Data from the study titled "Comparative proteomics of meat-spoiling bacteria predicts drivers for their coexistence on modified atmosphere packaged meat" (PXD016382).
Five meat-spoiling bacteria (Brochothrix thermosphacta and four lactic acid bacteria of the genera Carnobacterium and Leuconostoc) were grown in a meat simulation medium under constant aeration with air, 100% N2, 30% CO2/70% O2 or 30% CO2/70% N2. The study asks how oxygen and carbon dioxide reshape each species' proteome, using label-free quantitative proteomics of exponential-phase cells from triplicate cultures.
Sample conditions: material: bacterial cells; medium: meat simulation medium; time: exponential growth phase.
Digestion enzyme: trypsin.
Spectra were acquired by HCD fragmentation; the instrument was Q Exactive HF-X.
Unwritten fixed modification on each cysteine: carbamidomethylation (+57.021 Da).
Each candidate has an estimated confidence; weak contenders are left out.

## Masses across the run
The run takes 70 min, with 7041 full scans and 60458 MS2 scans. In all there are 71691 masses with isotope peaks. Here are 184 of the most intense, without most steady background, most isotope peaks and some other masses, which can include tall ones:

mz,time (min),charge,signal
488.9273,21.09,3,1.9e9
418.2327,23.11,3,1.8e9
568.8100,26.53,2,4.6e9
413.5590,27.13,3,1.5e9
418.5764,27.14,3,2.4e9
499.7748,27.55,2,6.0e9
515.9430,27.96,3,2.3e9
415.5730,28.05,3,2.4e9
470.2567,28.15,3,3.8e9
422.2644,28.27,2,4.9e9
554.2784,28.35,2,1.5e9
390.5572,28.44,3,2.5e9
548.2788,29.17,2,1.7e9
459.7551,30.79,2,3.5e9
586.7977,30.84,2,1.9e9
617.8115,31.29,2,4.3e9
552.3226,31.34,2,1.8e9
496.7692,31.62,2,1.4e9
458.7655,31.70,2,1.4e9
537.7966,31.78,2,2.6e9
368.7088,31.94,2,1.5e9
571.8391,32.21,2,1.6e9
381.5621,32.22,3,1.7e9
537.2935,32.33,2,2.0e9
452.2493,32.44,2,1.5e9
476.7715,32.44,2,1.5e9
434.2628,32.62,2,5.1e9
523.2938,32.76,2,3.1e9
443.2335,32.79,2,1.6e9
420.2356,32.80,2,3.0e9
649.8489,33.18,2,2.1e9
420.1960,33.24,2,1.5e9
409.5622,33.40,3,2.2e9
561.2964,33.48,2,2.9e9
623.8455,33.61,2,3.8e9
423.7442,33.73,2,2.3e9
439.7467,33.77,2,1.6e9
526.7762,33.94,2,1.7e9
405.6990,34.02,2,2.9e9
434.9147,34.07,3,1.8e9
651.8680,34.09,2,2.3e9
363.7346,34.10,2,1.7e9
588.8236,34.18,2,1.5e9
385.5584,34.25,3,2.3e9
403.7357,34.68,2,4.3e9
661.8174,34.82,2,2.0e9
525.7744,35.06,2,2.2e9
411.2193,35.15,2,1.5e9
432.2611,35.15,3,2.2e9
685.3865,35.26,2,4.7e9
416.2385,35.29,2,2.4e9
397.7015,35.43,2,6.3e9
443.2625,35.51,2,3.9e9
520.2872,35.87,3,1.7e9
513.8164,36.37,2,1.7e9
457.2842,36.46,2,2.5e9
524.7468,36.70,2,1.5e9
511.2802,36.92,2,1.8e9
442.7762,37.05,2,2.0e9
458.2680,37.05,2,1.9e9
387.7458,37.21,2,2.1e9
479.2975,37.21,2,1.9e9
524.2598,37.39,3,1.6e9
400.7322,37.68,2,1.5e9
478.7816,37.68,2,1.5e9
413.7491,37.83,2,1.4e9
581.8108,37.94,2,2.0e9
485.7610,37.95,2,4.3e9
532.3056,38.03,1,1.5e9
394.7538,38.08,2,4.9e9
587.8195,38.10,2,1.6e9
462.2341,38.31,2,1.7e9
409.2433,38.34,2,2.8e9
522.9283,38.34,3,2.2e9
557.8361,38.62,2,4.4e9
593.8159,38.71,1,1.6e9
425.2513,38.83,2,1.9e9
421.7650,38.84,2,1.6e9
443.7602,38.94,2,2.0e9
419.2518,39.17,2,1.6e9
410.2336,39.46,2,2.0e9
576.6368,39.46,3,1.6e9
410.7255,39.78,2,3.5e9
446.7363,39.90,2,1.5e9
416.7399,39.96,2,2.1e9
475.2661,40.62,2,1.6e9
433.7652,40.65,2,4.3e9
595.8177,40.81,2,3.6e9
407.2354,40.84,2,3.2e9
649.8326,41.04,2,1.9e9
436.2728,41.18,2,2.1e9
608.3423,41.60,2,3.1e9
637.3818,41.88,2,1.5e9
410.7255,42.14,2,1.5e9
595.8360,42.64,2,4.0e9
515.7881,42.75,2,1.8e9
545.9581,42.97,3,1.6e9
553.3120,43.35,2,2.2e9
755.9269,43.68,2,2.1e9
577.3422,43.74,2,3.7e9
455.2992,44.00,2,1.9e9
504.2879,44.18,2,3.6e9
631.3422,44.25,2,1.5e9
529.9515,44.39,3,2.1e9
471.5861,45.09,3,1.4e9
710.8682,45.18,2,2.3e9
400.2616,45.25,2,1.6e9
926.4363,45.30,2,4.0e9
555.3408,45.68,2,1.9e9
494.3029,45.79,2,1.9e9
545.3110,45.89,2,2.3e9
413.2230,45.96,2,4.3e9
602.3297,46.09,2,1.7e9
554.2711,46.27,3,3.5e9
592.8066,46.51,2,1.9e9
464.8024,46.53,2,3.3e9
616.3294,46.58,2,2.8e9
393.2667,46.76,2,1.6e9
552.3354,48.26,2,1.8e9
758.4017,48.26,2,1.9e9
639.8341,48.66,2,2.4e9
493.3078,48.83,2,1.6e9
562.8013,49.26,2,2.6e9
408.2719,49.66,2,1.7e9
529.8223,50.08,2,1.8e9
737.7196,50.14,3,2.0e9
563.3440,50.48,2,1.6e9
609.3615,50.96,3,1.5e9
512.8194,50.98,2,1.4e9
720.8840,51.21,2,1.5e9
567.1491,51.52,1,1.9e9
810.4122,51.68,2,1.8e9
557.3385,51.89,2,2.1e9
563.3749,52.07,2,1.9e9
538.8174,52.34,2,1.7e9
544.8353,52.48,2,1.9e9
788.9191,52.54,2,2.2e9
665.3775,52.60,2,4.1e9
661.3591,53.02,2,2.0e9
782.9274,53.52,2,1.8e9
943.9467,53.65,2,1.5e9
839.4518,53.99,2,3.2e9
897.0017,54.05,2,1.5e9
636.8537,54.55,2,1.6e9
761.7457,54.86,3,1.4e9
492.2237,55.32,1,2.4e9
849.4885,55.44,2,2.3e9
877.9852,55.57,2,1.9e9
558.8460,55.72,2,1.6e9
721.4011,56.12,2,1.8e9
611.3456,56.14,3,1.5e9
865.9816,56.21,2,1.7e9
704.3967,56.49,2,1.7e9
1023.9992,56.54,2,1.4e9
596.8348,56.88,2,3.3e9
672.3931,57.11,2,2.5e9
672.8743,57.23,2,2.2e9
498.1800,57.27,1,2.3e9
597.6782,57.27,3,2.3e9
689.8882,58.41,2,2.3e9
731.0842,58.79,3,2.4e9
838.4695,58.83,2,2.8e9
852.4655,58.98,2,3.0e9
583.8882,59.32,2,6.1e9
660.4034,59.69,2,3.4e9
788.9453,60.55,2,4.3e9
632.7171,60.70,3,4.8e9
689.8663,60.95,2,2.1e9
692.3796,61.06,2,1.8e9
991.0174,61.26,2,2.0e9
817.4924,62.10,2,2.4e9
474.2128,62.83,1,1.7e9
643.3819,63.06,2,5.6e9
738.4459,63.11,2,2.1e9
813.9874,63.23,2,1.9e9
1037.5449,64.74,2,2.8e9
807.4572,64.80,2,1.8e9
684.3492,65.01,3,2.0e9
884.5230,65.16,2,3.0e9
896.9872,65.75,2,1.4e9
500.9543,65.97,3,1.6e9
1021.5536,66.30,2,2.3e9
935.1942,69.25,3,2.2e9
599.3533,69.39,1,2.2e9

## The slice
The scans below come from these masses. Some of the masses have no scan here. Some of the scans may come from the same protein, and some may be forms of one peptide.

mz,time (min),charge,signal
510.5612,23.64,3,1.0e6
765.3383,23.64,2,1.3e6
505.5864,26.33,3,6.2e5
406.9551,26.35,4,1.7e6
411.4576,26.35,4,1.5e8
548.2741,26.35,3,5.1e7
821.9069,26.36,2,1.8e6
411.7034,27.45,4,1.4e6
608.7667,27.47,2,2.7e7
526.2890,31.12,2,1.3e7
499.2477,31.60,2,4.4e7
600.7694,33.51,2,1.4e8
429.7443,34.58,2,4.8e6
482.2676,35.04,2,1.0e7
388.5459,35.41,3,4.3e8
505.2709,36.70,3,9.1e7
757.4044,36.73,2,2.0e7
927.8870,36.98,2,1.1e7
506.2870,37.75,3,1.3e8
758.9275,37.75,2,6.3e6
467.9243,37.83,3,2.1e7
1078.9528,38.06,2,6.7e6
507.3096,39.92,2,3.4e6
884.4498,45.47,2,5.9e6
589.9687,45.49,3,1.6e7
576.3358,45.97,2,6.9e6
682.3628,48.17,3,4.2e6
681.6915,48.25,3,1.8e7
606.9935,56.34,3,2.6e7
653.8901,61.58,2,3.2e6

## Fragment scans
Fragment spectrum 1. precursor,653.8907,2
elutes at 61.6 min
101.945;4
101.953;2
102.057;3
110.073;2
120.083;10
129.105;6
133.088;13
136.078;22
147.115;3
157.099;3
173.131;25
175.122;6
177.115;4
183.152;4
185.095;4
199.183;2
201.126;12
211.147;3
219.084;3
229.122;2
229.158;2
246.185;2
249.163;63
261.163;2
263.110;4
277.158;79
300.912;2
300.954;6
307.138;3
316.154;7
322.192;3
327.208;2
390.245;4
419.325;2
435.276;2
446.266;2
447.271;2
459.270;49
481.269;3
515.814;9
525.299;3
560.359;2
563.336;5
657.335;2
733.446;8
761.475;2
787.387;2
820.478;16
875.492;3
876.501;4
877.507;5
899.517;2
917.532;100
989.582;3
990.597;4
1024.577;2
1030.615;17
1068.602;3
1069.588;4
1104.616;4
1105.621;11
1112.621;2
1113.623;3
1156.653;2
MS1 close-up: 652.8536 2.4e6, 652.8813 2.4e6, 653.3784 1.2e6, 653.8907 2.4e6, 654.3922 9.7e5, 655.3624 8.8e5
Ion assignments: 175.122 is y1 | 322.192 is y2 | 435.276 is y3 | 563.336 is y4 | 733.446 is y6 | 820.478 is y7 | 917.532 is y8 | 459.270 is y8²⁺ | 1030.615 is y9 | 515.814 is y9²⁺ | 277.158 is b2 | 390.245 is b3 | 899.517 is y8-H2O | 249.163 is a2 | 157.099 is internal PS-CO | 183.152 is internal LP-CO | 185.095 is internal PS | 211.147 is internal LP | 261.163 is internal LF | 120.083 is F immonium | 136.078 is Y immonium
First choice: LYLPSGLQLFR - 0.99
Protein: tRNA(Ile)-lysidine synthase (tilS, A0A1D2LGT6)

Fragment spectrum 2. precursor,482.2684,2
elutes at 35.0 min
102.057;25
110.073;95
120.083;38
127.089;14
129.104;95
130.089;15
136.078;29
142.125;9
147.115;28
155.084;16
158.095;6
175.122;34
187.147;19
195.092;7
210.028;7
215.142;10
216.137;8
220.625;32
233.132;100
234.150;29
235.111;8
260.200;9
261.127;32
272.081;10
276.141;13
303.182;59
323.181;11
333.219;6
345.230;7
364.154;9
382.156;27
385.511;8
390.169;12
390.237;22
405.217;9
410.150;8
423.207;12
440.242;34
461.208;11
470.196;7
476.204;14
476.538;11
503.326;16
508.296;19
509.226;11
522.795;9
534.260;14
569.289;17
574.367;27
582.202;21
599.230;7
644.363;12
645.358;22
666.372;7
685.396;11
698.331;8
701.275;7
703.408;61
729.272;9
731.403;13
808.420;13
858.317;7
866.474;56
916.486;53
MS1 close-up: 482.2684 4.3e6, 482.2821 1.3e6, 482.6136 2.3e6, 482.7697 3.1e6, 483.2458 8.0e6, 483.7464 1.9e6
Ion assignments: 147.115 is y1 | 234.150 is y2 | 333.219 is y3 | 390.237 is y4 | 503.326 is y5 | 574.367 is y6 | 703.408 is y7 | 866.474 is y8 | 261.127 is b2 | 390.169 is b3 | 461.208 is b4 | 129.104 is y1-H2O | 130.089 is y1-NH3 | 216.137 is y2-H2O | 685.396 is y7-H2O | 233.132 is a2 | 364.154 is internal YEA | 102.057 is E immonium | 136.078 is Y immonium
First choice: PYEALGVSK - 0.99
Protein: Chaperone protein DnaJ (dnaJ, A0A1D2LEQ7)

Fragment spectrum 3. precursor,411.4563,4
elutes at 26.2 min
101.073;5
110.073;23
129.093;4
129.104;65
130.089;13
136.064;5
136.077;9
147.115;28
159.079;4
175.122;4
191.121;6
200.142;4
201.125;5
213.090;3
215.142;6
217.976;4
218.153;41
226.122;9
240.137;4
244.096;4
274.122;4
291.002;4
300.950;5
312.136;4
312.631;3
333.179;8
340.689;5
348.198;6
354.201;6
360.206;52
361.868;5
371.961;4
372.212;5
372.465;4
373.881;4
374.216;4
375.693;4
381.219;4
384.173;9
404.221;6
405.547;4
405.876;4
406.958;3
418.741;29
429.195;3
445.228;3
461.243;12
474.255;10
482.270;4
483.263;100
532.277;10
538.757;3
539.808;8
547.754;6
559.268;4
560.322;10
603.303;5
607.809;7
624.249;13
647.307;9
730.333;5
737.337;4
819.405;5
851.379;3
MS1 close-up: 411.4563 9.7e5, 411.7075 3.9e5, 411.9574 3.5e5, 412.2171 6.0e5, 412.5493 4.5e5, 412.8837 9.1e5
Ion assignments: 147.115 is y1 | 218.153 is y2 | 333.179 is y3 | 404.221 is y4 | 461.243 is y5 | 532.277 is y6 | 647.307 is y7 | 445.228 is y9²⁺ | 607.809 is y12²⁺ | 405.547 is y12³⁺ | 429.195 is b3 | 129.104 is y1-H2O | 130.089 is y1-NH3 | 200.142 is y2-H2O | 201.125 is y2-NH3 | 274.122 is b2-H2O | 624.249 is b5-NH3 | 312.136 is b5-H2O²⁺ | 312.631 is b5-NH3²⁺ | 737.337 is b6-NH3 | 851.379 is b7-NH3 | 547.754 is b9-NH3²⁺ | 101.073 is a1 | 406.958 is precursor-H2O⁴⁺ | 244.096 is internal DAG | 110.073 is H immonium | 136.077 is Y immonium
First choice: QYHPDINKDAGADAK - 0.99
Protein: Chaperone protein DnaJ (dnaJ, A0A1D2LEQ7)

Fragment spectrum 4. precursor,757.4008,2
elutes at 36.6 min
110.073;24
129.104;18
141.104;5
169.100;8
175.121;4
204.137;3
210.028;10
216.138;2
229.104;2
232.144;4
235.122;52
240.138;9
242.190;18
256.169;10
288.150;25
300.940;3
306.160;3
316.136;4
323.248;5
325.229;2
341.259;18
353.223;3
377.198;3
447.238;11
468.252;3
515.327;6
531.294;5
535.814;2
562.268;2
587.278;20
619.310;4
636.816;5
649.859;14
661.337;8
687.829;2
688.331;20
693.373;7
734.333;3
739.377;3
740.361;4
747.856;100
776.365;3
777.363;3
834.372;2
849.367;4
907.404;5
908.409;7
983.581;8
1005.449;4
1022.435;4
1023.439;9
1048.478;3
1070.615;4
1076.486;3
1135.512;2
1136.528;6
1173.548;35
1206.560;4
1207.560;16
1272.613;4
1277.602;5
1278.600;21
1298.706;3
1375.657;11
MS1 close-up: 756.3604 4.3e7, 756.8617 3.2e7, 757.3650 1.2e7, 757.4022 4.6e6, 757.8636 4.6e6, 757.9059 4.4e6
Ion assignments: 175.121 is y1 | 306.160 is y2 | 619.310 is y5 | 734.333 is y6 | 849.367 is y7 | 1005.449 is y9 | 1076.486 is y10 | 1173.548 is y11 | 587.278 is y11²⁺ | 1272.613 is y12 | 636.816 is y12²⁺ | 242.190 is b2 | 341.259 is b3 | 323.248 is b3-H2O | 468.252 is b10-NH3²⁺ | 661.337 is b13-H2O²⁺ | 325.229 is internal KVP
First choice: LKVPAGVDDGQQMR - 0.90
Protein: Chaperone protein DnaJ (dnaJ, A0A1D2LEQ7)
Looks chimeric with: HPAALDMDVDNTGR (2+, m/z 756.36): 232.144 is y2 | 235.122 is b2 | 377.198 is b4 | 447.238 is y4 | 562.268 is y5 | 776.365 is y7 | 907.404 is y8 | 1022.435 is y9 | 1206.560 is y11 | 1277.602 is y12

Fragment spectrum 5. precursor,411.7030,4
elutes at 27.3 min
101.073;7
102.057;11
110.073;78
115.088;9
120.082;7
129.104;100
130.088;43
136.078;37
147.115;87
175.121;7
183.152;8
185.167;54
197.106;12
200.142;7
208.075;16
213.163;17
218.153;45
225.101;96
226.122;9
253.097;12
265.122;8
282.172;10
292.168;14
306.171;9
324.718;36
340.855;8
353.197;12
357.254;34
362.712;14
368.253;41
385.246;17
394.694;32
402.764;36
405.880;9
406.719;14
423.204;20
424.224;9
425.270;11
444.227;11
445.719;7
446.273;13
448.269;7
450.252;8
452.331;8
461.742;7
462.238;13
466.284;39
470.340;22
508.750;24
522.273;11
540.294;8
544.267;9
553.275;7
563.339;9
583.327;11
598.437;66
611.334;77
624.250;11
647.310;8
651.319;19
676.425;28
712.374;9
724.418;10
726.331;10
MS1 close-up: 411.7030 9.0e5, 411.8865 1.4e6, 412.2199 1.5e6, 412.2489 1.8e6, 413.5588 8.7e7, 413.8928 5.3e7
Ion assignments: none made
First choice: no peptide assigned

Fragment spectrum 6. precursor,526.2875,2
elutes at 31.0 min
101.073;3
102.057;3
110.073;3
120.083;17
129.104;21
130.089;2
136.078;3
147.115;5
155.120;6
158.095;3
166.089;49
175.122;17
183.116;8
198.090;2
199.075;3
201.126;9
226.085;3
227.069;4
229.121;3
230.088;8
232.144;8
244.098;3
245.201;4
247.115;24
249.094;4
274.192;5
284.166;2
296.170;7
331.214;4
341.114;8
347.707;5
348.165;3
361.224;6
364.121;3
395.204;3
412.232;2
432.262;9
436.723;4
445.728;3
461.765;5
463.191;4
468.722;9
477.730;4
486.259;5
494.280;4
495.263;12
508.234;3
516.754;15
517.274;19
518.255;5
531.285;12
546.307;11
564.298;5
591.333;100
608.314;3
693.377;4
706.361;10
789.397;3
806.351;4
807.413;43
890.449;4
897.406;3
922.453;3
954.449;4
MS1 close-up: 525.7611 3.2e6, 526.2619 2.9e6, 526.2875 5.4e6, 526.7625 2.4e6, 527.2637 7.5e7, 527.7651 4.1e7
Ion assignments: 175.122 is y1 | 347.707 is y5²⁺ | 412.232 is y6²⁺ | 461.765 is y7²⁺ | 229.121 is b2 | 158.095 is y1-NH3 | 564.298 is y4-NH3 | 102.057 is a1 | 201.126 is a2 | 517.274 is precursor-H2O²⁺ | 136.078 is Y immonium
First choice: EVEISYRR - 0.90
Protein: Chaperone protein DnaJ (dnaJ, A0A1D2LEQ7)
Looks chimeric with: VM[Oxidation]TDPYVGR (2+, m/z 527.26): 232.144 is y2 | 247.115 is b2 | 331.214 is y3 | 348.165 is b3 | 463.191 is b4 | 494.280 is y4 | 591.333 is y5 | 706.361 is y6 | 807.413 is y7 | 954.449 is y8

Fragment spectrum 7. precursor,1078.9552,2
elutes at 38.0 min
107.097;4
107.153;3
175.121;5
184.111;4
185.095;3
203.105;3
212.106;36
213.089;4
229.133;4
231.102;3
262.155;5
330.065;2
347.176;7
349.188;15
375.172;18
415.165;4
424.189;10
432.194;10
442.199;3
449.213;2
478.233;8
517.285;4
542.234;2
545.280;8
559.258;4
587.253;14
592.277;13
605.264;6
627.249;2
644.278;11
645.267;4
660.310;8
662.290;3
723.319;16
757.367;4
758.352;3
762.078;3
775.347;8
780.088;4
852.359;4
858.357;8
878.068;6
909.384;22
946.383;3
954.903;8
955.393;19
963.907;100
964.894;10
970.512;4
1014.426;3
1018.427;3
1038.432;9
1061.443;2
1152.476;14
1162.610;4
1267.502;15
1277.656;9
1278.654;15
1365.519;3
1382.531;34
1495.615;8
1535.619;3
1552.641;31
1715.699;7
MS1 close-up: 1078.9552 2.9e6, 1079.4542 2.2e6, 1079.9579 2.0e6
Ion assignments: 175.121 is y1 | 262.155 is y2 | 349.188 is y3 | 478.233 is y4 | 592.277 is y5 | 723.319 is y6 | 852.359 is y7 | 909.384 is y8 | 1038.432 is y9 | 1152.476 is y10 | 1267.502 is y11 | 1382.531 is y12 | 1495.615 is y13 | 1552.641 is y14 | 1715.699 is y15 | 858.357 is y15²⁺ | 963.907 is y17²⁺ | 1014.426 is y18²⁺ | 231.102 is b2 | 442.199 is b4 | 605.264 is b5 | 662.290 is b6 | 1535.619 is y14-NH3 | 954.903 is y17-H2O²⁺ | 955.393 is y17-NH3²⁺ | 213.089 is b2-H2O | 424.189 is b4-H2O | 587.253 is b5-H2O | 644.278 is b6-H2O | 757.367 is b7-H2O | 758.352 is b7-NH3 | 203.105 is a2 | 184.111 is internal PN-CO | 212.106 is internal PN | 375.172 is internal PNY | 432.194 is internal PNYG | 449.213 is internal YGID | 545.280 is internal PNYGI | 660.310 is internal PNYGID
First choice: ETPNYGIDDNEGEMNESSR - 0.99
Protein: DUF1510 domain-containing protein (BTBSAS_110038, A0A291KHM4)

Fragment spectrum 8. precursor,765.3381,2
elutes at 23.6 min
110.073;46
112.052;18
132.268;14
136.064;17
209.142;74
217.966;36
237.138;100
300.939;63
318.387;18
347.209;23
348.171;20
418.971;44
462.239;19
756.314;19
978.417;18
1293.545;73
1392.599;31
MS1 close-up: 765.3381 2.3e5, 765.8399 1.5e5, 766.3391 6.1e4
Ion assignments: 347.209 is y3 | 462.239 is y4 | 978.417 is y9 | 1293.545 is y12 | 1392.599 is y13 | 237.138 is b2 | 348.171 is b3-H2O | 209.142 is a2 | 756.314 is precursor-H2O²⁺ | 110.073 is H immonium
First choice: HVEDASNAEDDATR - 0.90
Protein: tRNA(Ile)-lysidine synthase (tilS, A0A1D2LGT6)

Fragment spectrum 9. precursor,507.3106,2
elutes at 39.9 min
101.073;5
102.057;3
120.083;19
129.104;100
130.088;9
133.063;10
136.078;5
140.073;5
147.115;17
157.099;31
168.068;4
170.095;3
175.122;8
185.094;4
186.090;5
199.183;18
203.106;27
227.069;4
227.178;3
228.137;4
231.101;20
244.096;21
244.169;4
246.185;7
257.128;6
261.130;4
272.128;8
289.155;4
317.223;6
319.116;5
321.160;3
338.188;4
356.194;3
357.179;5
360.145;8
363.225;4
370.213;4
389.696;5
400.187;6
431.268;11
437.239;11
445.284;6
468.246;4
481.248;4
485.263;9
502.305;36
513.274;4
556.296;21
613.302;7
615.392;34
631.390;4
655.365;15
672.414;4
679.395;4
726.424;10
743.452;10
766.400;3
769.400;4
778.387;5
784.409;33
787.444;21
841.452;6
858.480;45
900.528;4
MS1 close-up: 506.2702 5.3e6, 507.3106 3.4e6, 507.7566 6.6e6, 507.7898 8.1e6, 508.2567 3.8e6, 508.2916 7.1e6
Ion assignments: 147.115 is y1 | 445.284 is y4 | 672.414 is y6 | 787.444 is y7 | 900.528 is y8 | 227.178 is b2 | 129.104 is y1-H2O | 130.088 is y1-NH3 | 199.183 is a2 | 101.073 is Q immonium
First choice: IIDVQGIQK - 0.90
Protein: tRNA(Ile)-lysidine synthase (tilS, A0A1D2LGT6)
Looks chimeric with: GVDQLANAVK (2+, m/z 507.79): 157.099 is b2 | 246.185 is y2 | 272.128 is b3 | 317.223 is y3 | 400.187 is b4 | 431.268 is y4 | 502.305 is y5 | 513.274 is b5 | 615.392 is y6 | 743.452 is y7 | 769.400 is b8 | 858.480 is y8

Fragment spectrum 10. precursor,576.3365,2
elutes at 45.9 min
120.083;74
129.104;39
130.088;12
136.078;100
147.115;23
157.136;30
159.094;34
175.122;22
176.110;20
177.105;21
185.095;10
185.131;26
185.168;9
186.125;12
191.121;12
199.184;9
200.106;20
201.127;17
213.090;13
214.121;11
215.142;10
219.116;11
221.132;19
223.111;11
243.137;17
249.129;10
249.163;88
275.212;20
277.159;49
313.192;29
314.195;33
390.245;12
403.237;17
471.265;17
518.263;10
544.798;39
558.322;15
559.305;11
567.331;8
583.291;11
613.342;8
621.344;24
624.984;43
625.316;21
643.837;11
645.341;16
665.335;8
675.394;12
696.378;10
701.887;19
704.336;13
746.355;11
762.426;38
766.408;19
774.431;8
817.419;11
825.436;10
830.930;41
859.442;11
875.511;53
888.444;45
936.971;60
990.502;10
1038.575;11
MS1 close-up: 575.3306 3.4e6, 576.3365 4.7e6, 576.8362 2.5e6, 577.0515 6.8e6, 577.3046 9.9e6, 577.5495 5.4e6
Ion assignments: 147.115 is y1 | 275.212 is y2 | 675.394 is y5 | 875.511 is y7 | 1038.575 is y8 | 277.159 is b2 | 390.245 is b3 | 762.426 is b6 | 129.104 is y1-H2O | 130.088 is y1-NH3 | 859.442 is b7-H2O | 249.163 is a2 | 567.331 is precursor-H2O²⁺ | 136.078 is Y immonium | 159.094 is W immonium
First choice: LYLSWVDKK - 0.99
Protein: DUF1510 domain-containing protein (BTBSAS_110038, A0A291KHM4)
Looks chimeric with: DIKPQNVLIDAEGNAK (3+, m/z 575.65): 518.263 is y5 | 696.378 is b6 | 704.336 is y7 | 817.419 is y8

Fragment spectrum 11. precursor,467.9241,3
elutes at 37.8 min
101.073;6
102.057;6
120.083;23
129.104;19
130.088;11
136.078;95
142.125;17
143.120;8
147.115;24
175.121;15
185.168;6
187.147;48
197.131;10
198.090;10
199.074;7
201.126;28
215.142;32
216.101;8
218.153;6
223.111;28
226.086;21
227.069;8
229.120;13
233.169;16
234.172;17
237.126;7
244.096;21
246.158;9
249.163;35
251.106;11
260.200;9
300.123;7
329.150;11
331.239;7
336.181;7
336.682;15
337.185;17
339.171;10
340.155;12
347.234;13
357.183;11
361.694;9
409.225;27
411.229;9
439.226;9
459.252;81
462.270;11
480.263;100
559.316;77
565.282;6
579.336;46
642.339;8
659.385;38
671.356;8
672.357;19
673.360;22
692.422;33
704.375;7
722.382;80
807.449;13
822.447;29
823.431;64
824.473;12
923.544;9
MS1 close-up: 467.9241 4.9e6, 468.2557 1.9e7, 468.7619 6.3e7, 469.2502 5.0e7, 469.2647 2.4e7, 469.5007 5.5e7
Ion assignments: 147.115 is y1 | 260.200 is y2 | 824.473 is y7 | 923.544 is y8 | 229.120 is b2 | 129.104 is y1-H2O | 130.088 is y1-NH3 | 692.422 is y6-NH3 | 807.449 is y7-NH3 | 201.126 is a2 | 102.057 is E immonium | 136.078 is Y immonium
First choice: VESYVDNHVVLK - 0.90
Protein: Fatty acid biosynthesis transcriptional regulator (fapR, A0A1D2LRS4)

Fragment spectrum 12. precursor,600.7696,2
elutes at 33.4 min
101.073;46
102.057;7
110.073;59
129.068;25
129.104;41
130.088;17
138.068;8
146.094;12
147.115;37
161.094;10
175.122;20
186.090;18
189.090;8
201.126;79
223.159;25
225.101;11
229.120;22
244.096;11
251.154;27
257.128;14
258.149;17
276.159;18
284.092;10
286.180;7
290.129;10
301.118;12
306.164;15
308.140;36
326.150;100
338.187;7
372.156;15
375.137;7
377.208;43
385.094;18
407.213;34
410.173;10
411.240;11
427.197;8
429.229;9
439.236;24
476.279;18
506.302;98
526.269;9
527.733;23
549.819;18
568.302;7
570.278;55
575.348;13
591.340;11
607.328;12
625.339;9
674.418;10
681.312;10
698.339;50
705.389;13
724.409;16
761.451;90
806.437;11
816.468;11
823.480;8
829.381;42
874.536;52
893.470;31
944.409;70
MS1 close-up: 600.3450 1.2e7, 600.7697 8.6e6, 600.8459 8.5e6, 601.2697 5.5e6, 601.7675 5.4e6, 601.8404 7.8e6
Ion assignments: 175.122 is y1 | 306.164 is y2 | 407.213 is y3 | 570.278 is y4 | 698.339 is y5 | 829.381 is y6 | 944.409 is y7 | 129.068 is b2 | 257.128 is b3 | 372.156 is b4 | 681.312 is y5-NH3 | 527.733 is y8-H2O²⁺ | 101.073 is a2 | 301.118 is internal GQD | 375.137 is internal QDM
First choice: AGQDMQYTMR - 0.99
Protein: Chaperone protein DnaJ (dnaJ, A0A1D2LEQ7)
Looks chimeric with: TSHISVVVTEK (2+, m/z 600.34): 147.115 is y1 | 189.090 is b2 | 276.159 is y2 | 326.150 is b3 | 377.208 is y3 | 439.236 is b4 | 476.279 is y4 | 526.269 is b5 | 575.348 is y5 | 625.339 is b6 | 674.418 is y6 | 724.409 is b7 | 761.451 is y7 | 823.480 is b8 | 874.536 is y8

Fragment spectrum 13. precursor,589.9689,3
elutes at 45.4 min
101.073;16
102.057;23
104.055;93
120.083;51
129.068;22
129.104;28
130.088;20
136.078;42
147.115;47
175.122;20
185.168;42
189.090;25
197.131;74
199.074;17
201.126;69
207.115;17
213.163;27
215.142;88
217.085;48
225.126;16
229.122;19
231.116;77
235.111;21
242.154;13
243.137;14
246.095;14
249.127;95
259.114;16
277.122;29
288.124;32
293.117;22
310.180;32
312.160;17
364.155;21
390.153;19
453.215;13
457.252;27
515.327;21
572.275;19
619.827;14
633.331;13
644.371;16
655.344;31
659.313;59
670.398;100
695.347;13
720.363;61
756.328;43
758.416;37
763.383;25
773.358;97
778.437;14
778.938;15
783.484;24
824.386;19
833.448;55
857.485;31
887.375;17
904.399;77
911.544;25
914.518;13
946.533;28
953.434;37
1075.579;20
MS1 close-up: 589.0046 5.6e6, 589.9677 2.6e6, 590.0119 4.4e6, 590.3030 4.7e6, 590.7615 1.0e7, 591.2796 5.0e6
Ion assignments: 147.115 is y1 | 633.331 is y5 | 720.363 is y6 | 833.448 is y7 | 946.533 is y8 | 1075.579 is y9 | 619.827 is y10²⁺ | 655.344 is y11²⁺ | 763.383 is y13²⁺ | 243.137 is b2 | 129.104 is y1-H2O | 130.088 is y1-NH3 | 225.126 is b2-H2O | 312.160 is b3-H2O | 102.057 is a1 | 215.142 is a2 | 288.124 is internal SEA | 364.155 is internal EAY | 101.073 is Q immonium | 136.078 is Y immonium
First choice: EISEAYEILSDDQKK - 0.99
Protein: Chaperone protein DnaJ (dnaJ, A0A1D2LEQ7)
Looks chimeric with: EFMNSDFYK (2+, m/z 590.76): 277.122 is b2 | 310.180 is y2 | 457.252 is y3 | 659.313 is y5 | 773.358 is y6 | 904.399 is y7

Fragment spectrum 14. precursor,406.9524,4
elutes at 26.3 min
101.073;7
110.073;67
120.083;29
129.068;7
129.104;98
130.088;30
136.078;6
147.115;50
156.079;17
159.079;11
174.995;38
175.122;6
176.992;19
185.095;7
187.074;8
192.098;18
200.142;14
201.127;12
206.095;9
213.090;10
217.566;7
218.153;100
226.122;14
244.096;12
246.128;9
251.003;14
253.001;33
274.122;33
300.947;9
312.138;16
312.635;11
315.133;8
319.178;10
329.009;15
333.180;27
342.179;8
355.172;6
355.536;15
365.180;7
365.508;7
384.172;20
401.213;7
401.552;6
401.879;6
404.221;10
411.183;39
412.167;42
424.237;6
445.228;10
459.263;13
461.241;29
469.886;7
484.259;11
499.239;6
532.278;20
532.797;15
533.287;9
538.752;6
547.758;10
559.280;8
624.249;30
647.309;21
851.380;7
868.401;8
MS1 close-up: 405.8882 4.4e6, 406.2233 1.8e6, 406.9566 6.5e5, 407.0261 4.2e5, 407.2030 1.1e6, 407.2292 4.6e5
Ion assignments: 147.115 is y1 | 218.153 is y2 | 333.180 is y3 | 404.221 is y4 | 461.241 is y5 | 532.278 is y6 | 647.309 is y7 | 445.228 is y9²⁺ | 312.138 is b5²⁺ | 365.180 is b9³⁺ | 469.886 is b13³⁺ | 129.104 is y1-H2O | 130.088 is y1-NH3 | 200.142 is y2-H2O | 201.127 is y2-NH3 | 274.122 is b2-H2O | 411.183 is b3-H2O | 412.167 is b3-NH3 | 206.095 is b3-H2O²⁺ | 538.752 is b9-NH3²⁺ | 101.073 is a1 | 129.068 is internal AG | 159.079 is internal DA-CO | 187.074 is internal DA | 244.096 is internal DAG | 315.133 is internal DAGA | 110.073 is H immonium | 136.078 is Y immonium
First choice: QYHPD[Dehydrated]INKDAGADAK - 0.35; alternatively QYHPDINKD[Dehydrated]AGADAK - 0.05
Localization is not certain.
Protein: Chaperone protein DnaJ (dnaJ, A0A1D2LEQ7), if the peptide is right

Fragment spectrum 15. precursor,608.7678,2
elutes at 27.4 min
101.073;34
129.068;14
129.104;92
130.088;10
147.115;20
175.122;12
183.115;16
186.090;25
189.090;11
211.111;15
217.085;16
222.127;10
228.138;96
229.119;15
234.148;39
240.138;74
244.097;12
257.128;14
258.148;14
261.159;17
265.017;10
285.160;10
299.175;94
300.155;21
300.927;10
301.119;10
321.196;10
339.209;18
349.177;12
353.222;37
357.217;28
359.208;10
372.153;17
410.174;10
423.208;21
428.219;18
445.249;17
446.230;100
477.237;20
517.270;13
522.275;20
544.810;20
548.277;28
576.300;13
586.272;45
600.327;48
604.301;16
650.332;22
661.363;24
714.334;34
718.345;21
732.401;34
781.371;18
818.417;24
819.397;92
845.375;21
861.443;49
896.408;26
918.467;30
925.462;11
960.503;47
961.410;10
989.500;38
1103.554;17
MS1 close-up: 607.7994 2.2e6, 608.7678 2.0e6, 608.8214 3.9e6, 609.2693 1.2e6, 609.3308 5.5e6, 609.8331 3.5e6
Against scan 12, the neutral mass is about 16.00 Da heavier. Shared peaks include that scan's b2, b3, b4 and y1. Moved by the same mass: that scan's y3 to 423.208, y4 to 586.272, y5 to 714.334, y6 to 845.375.
Ion assignments: 175.122 is y1 | 423.208 is y3 | 586.272 is y4 | 714.334 is y5 | 845.375 is y6 | 129.068 is b2 | 257.128 is b3 | 372.153 is b4 | 359.208 is y3-CH4SO | 522.275 is y4-CH4SO | 650.332 is y5-CH4SO | 781.371 is y6-CH4SO | 896.408 is y7-CH4SO | 101.073 is a2
First choice: AGQDMQYTM[Oxidation]R - 0.90
Protein: Chaperone protein DnaJ (dnaJ, A0A1D2LEQ7)
Looks chimeric with: EKVEALASENK (2+, m/z 609.33): 147.115 is y1 | 258.148 is b2 | 261.159 is y2 | 357.217 is b3 | 477.237 is y4 | 548.277 is y5 | 661.363 is y6 | 732.401 is y7 | 861.443 is y8

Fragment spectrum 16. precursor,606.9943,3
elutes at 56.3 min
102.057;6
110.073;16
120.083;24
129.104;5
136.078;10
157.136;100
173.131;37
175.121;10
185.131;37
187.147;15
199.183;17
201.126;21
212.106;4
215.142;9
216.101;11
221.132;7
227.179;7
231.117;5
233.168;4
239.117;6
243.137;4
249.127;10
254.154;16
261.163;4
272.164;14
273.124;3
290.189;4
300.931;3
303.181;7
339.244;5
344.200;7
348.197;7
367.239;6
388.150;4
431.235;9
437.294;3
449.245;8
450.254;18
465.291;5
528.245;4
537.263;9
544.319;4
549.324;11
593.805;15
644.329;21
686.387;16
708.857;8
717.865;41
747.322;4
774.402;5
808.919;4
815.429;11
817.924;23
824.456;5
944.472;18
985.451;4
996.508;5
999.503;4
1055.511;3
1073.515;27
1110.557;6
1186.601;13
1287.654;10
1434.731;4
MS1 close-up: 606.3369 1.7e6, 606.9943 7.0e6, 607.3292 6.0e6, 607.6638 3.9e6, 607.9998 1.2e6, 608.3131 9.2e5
Ion assignments: 175.121 is y1 | 303.181 is y2 | 450.254 is y3 | 549.324 is y4 | 686.387 is y5 | 815.429 is y6 | 944.472 is y7 | 1073.515 is y8 | 537.263 is y8²⁺ | 1186.601 is y9 | 593.805 is y9²⁺ | 1287.654 is y10 | 644.329 is y10²⁺ | 1434.731 is y11 | 717.865 is y11²⁺ | 774.402 is y12²⁺ | 817.924 is y13²⁺ | 185.131 is b2 | 272.164 is b3 | 1055.511 is y8-H2O | 708.857 is y11-H2O²⁺ | 808.919 is y13-H2O²⁺ | 254.154 is b3-H2O | 367.239 is b4-H2O | 157.136 is a2 | 173.131 is internal IS-CO | 187.147 is internal TI-CO | 201.126 is internal IS | 215.142 is internal TI | 221.132 is internal FT-CO | 231.117 is internal FT-H2O | 233.168 is internal IF-CO | 243.137 is internal IE | 249.127 is internal FT | 261.163 is internal IF | 348.197 is internal SIF | 449.245 is internal SIFT | 102.057 is E immonium | 110.073 is H immonium | 120.083 is F immonium
First choice: AISIFTIEEEHVFQR - 0.99
Protein: Fatty acid biosynthesis transcriptional regulator (fapR, A0A1D2LRS4)

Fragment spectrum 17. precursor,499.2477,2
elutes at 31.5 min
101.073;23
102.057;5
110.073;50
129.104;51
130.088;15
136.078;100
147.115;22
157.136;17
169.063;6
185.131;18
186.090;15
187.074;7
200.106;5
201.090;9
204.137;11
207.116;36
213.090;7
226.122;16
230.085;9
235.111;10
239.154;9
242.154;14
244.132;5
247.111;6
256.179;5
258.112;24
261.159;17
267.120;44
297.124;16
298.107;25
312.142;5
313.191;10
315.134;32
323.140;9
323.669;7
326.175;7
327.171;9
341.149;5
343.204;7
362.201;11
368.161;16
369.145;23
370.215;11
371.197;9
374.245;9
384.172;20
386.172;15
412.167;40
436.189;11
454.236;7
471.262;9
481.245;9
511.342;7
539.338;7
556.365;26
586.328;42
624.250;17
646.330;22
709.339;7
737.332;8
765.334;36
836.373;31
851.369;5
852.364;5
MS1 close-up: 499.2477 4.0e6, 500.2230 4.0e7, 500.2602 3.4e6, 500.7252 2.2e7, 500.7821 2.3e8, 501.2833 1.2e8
Ion assignments: 147.115 is y1 | 261.159 is y2 | 374.245 is y3 | 586.328 is y5 | 362.201 is y6²⁺ | 412.167 is b3 | 624.250 is b5 | 737.332 is b6 | 129.104 is y1-H2O | 130.088 is y1-NH3 | 244.132 is y2-NH3 | 471.262 is y4-H2O | 247.111 is a2 | 384.172 is a3 | 709.339 is a6 | 326.175 is internal PDI | 101.073 is Q immonium | 110.073 is H immonium | 136.078 is Y immonium
First choice: [Gln->pyro-Glu]-QYHPDINK - 0.99
Protein: Chaperone protein DnaJ (dnaJ, A0A1D2LEQ7)

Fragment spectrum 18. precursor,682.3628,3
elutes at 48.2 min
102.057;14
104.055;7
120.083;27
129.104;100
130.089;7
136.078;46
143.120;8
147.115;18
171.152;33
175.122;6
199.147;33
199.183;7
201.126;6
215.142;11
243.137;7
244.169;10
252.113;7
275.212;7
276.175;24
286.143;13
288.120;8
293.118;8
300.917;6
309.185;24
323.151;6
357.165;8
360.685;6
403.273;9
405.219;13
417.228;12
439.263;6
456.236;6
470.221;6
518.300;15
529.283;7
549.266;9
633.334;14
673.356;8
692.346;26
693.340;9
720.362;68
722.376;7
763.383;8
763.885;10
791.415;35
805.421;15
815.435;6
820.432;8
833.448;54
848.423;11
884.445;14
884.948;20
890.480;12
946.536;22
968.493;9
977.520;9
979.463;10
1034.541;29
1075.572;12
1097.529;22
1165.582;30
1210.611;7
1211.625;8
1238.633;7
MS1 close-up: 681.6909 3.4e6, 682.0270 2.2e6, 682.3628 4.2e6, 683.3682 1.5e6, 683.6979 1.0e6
Ion assignments: 147.115 is y1 | 275.212 is y2 | 403.273 is y3 | 633.334 is y5 | 720.362 is y6 | 360.685 is y6²⁺ | 833.448 is y7 | 417.228 is y7²⁺ | 946.536 is y8 | 1075.572 is y9 | 1238.633 is y10 | 884.445 is y15²⁺ | 276.175 is b2 | 405.219 is b3 | 518.300 is b4 | 805.421 is b7 | 968.493 is b8 | 1097.529 is b9 | 549.266 is b9²⁺ | 1210.611 is b10 | 763.383 is b13²⁺ | 129.104 is y1-H2O | 130.089 is y1-NH3 | 815.435 is y7-H2O | 529.283 is y9-H2O²⁺ | 201.126 is internal IS | 215.142 is internal EI-CO | 243.137 is internal EI | 293.118 is internal YE | 102.057 is E immonium | 120.083 is F immonium | 136.078 is Y immonium | 763.885 is b13²⁺ M+1 | 884.948 is y15²⁺ M+1
First choice: FKEISEAYEILSDDQKK via the M+2 peak - 0.99
Protein: Chaperone protein DnaJ (dnaJ, A0A1D2LEQ7)

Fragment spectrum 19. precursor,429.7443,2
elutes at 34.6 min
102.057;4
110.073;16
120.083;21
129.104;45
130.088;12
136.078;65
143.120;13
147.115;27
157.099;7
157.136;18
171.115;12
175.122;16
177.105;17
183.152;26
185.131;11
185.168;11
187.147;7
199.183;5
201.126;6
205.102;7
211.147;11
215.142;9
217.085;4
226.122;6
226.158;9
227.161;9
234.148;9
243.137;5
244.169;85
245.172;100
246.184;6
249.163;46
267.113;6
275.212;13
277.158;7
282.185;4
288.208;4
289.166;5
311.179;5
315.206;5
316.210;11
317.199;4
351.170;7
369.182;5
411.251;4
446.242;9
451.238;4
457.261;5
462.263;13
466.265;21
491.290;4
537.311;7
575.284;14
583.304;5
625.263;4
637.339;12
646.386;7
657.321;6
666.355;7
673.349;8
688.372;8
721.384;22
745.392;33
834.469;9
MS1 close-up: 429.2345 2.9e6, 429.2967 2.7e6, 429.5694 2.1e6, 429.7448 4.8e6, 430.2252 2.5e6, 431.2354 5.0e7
Ion assignments: 175.122 is y1 | 317.199 is y3 | 446.242 is y4 | 575.284 is y5 | 688.372 is y6 | 745.392 is y7 | 171.115 is b2 | 666.355 is b7-H2O | 143.120 is a2 | 102.057 is E immonium
First choice: IGLEEAAR - 0.90
Protein: tRNA(Ile)-lysidine synthase (tilS, A0A1D2LGT6)

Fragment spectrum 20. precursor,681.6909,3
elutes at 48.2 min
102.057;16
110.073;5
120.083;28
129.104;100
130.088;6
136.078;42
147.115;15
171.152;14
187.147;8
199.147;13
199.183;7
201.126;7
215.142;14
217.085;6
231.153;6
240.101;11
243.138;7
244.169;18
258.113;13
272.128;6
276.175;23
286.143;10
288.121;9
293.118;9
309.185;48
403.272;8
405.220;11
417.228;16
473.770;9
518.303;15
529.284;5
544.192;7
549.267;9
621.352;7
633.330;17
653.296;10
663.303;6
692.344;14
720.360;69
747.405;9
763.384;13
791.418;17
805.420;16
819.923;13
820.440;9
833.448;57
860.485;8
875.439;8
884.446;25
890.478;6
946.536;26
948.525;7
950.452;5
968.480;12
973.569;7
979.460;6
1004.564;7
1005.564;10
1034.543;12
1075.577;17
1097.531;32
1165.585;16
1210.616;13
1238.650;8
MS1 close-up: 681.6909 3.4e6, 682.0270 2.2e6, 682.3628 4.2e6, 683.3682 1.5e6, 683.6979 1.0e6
Relative to scan 13, the neutral mass is about 275.17 Da heavier. Shared peaks include that scan's y1, y5, y6, y7, y8 and y9. Moved by the same mass: scan 13's b2 to 518.303 (b4 here).
Ion assignments: 147.115 is y1 | 403.272 is y3 | 633.330 is y5 | 720.360 is y6 | 833.448 is y7 | 417.228 is y7²⁺ | 946.536 is y8 | 473.770 is y8²⁺ | 1075.577 is y9 | 1238.650 is y10 | 819.923 is y14²⁺ | 884.446 is y15²⁺ | 276.175 is b2 | 405.220 is b3 | 518.303 is b4 | 805.420 is b7 | 968.480 is b8 | 1097.531 is b9 | 549.267 is b9²⁺ | 1210.616 is b10 | 763.384 is b13²⁺ | 129.104 is y1-H2O | 130.088 is y1-NH3 | 529.284 is y9-H2O²⁺ | 875.439 is y15-H2O²⁺ | 201.126 is internal IS | 215.142 is internal EI-CO | 217.085 is internal SE | 243.138 is internal EI | 288.121 is internal SEA | 293.118 is internal YE | 102.057 is E immonium | 120.083 is F immonium | 136.078 is Y immonium
First choice: FKEISEAYEILSDDQKK - 0.99
Protein: Chaperone protein DnaJ (dnaJ, A0A1D2LEQ7)

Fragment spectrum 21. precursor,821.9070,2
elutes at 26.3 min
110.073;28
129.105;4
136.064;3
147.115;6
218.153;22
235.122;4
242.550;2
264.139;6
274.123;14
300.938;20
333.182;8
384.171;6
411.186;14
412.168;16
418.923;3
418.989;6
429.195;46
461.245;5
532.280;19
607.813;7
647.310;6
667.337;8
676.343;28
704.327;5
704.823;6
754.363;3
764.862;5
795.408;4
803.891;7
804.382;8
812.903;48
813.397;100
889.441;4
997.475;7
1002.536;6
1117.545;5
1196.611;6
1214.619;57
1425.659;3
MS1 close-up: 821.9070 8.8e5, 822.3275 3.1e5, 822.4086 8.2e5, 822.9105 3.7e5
The same neutral mass as scan 3, in a different charge state and at about the same time. Shared peaks include that scan's b3, y1, y2, y3, y5, y6, y7 and y12²⁺.
Ion assignments: 147.115 is y1 | 218.153 is y2 | 333.182 is y3 | 461.245 is y5 | 532.280 is y6 | 647.310 is y7 | 1002.536 is y10 | 1214.619 is y12 | 607.813 is y12²⁺ | 676.343 is y13²⁺ | 429.195 is b3 | 754.363 is b6 | 1425.659 is b13 | 129.105 is y1-H2O | 1196.611 is y12-H2O | 667.337 is y13-H2O²⁺ | 274.123 is b2-H2O | 411.186 is b3-H2O | 412.168 is b3-NH3 | 704.327 is b13-H2O²⁺ | 704.823 is b13-NH3²⁺ | 264.139 is a2 | 812.903 is precursor-H2O²⁺ | 813.397 is precursor-NH3²⁺ | 235.122 is internal HP | 110.073 is H immonium
First choice: QYHPDINKDAGADAK - 0.99
Protein: Chaperone protein DnaJ (dnaJ, A0A1D2LEQ7)

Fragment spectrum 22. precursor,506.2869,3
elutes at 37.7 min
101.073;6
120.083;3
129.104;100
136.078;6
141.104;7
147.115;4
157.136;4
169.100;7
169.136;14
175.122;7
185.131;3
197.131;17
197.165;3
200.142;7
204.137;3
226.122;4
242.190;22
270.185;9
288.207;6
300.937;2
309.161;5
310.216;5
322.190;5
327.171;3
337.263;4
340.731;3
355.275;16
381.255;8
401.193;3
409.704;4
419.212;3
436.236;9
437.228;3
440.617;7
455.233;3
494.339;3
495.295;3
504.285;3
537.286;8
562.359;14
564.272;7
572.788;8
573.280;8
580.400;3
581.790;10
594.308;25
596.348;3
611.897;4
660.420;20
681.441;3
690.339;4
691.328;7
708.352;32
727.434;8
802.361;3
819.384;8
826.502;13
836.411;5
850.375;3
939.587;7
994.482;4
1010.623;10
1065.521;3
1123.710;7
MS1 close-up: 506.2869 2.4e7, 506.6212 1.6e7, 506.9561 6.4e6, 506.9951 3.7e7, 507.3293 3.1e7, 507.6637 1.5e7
Ion assignments: 175.122 is y1 | 322.190 is y2 | 436.236 is y3 | 537.286 is y4 | 594.308 is y5 | 708.352 is y6 | 836.411 is y7 | 994.482 is y9 | 1065.521 is y10 | 581.790 is y11²⁺ | 242.190 is b2 | 355.275 is b3 | 681.441 is b7 | 419.212 is y3-NH3 | 690.339 is y6-H2O | 691.328 is y6-NH3 | 819.384 is y7-NH3 | 409.704 is y7-H2O²⁺ | 572.788 is y11-H2O²⁺ | 573.280 is y11-NH3²⁺ | 337.263 is b3-H2O | 169.136 is b3-H2O²⁺ | 226.122 is internal PAG | 327.171 is internal PAGT | 455.233 is internal PAGTQ | 101.073 is Q immonium | 120.083 is F immonium
First choice: LKIPAGTQNGTNFR - 0.99
Protein: Chaperone protein DnaJ (dnaJ, A0A1D2LEQ7)
Looks chimeric with: AKPVIAIVGRPNVGK (3+, m/z 507.00): 147.115 is y1 | 200.142 is b2 | 204.137 is y2 | 727.434 is y7 | 826.502 is y8 | 939.587 is y9 | 1010.623 is y10 | 1123.710 is y11

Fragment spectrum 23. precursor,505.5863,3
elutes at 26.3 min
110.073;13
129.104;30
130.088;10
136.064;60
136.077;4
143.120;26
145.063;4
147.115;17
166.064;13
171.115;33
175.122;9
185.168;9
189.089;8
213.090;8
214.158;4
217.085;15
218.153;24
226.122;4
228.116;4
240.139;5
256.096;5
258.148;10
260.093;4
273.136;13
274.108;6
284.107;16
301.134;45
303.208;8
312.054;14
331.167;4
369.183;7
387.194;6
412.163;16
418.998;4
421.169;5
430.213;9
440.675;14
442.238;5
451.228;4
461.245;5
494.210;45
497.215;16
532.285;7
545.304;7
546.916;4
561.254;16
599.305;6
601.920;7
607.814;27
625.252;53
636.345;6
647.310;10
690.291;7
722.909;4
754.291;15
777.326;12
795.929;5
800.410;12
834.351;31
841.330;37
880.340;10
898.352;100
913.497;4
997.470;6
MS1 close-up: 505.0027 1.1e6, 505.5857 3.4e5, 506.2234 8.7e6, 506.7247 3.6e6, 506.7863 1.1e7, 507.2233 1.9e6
Relative to scan 3, this peptide measures about 128.06 Da lighter. The two peak together, so the shorter may have broken off the longer in the ion source. The peaks in common include that scan's y1, y2, y5, y6, y7 and y12²⁺. Moved by the same mass: scan 3's b3 to 301.134 (b2 here).
Ion assignments: 147.115 is y1 | 218.153 is y2 | 461.245 is y5 | 532.285 is y6 | 647.310 is y7 | 607.814 is y12²⁺ | 301.134 is b2 | 129.104 is y1-H2O | 130.088 is y1-NH3 | 387.194 is y4-NH3 | 599.305 is y12-NH3²⁺ | 273.136 is a2 | 110.073 is H immonium | 136.077 is Y immonium
First choice: YHPDINKDAGADAK - 0.90
Protein: Chaperone protein DnaJ (dnaJ, A0A1D2LEQ7)

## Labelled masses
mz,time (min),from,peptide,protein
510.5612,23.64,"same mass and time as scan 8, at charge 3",HVEDASNAEDDATR,tilS
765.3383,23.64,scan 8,HVEDASNAEDDATR,tilS
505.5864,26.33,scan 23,YHPDINKDAGADAK,dnaJ
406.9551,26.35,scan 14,QYHPD[Dehydrated]INKDAGADAK (only a guess),"dnaJ, if the peptide is right"
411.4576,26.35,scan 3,QYHPDINKDAGADAK,dnaJ
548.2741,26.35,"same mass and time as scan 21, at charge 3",QYHPDINKDAGADAK,dnaJ
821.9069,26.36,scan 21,QYHPDINKDAGADAK,dnaJ
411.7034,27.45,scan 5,unlabelled,-
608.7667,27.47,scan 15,AGQDMQYTM[Oxidation]R,dnaJ
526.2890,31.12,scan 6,EVEISYRR,dnaJ
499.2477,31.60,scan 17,[Gln->pyro-Glu]-QYHPDINK,dnaJ
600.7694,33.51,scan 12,AGQDMQYTMR,dnaJ
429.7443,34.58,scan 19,IGLEEAAR,tilS
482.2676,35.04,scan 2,PYEALGVSK,dnaJ
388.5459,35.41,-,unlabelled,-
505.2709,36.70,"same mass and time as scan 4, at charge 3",LKVPAGVDDGQQMR,dnaJ
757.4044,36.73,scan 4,LKVPAGVDDGQQMR,dnaJ
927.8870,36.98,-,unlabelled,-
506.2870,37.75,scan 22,LKIPAGTQNGTNFR,dnaJ
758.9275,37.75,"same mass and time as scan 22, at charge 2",LKIPAGTQNGTNFR,dnaJ
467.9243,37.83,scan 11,VESYVDNHVVLK,fapR
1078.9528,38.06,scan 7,ETPNYGIDDNEGEMNESSR,DUF1510 domain-containing protein (A0A291KHM4)
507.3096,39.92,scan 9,IIDVQGIQK,tilS
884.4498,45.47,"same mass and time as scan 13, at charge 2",EISEAYEILSDDQKK,dnaJ
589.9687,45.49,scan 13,EISEAYEILSDDQKK,dnaJ
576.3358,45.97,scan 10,LYLSWVDKK,DUF1510 domain-containing protein (A0A291KHM4)
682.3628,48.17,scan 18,FKEISEAYEILSDDQKK via the M+2 peak,dnaJ
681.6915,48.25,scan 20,FKEISEAYEILSDDQKK,dnaJ
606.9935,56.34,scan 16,AISIFTIEEEHVFQR,fapR
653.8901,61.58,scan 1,LYLPSGLQLFR,tilS

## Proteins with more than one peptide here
- Scans 1, 8, 9 and 19: 4 peptides of tRNA(Ile)-lysidine synthase (tilS, A0A1D2LGT6). These scans cover residues 85-93, 97-104, 186-199 and 309-319 of its 462 residues.
- Scans 2, 3, 4, 6, 12, 13, 15, 17, 18, 20, 21, 22 and 23: 10 peptides of Chaperone protein DnaJ (dnaJ, A0A1D2LEQ7). These scans cover residues 6-14, 31-62, 115-124, 135-142, 161-174 and 238-251 of its 315 residues. Scan 14 may belong here too.
- Scans 7 and 10: 2 peptides of DUF1510 domain-containing protein (BTBSAS_110038, A0A291KHM4). These scans cover residues 21-39 and 212-220 of its 236 residues.
- Scans 11 and 16: 2 peptides of Fatty acid biosynthesis transcriptional regulator (fapR, A0A1D2LRS4). These scans cover residues 88-102 and 167-178 of its 191 residues.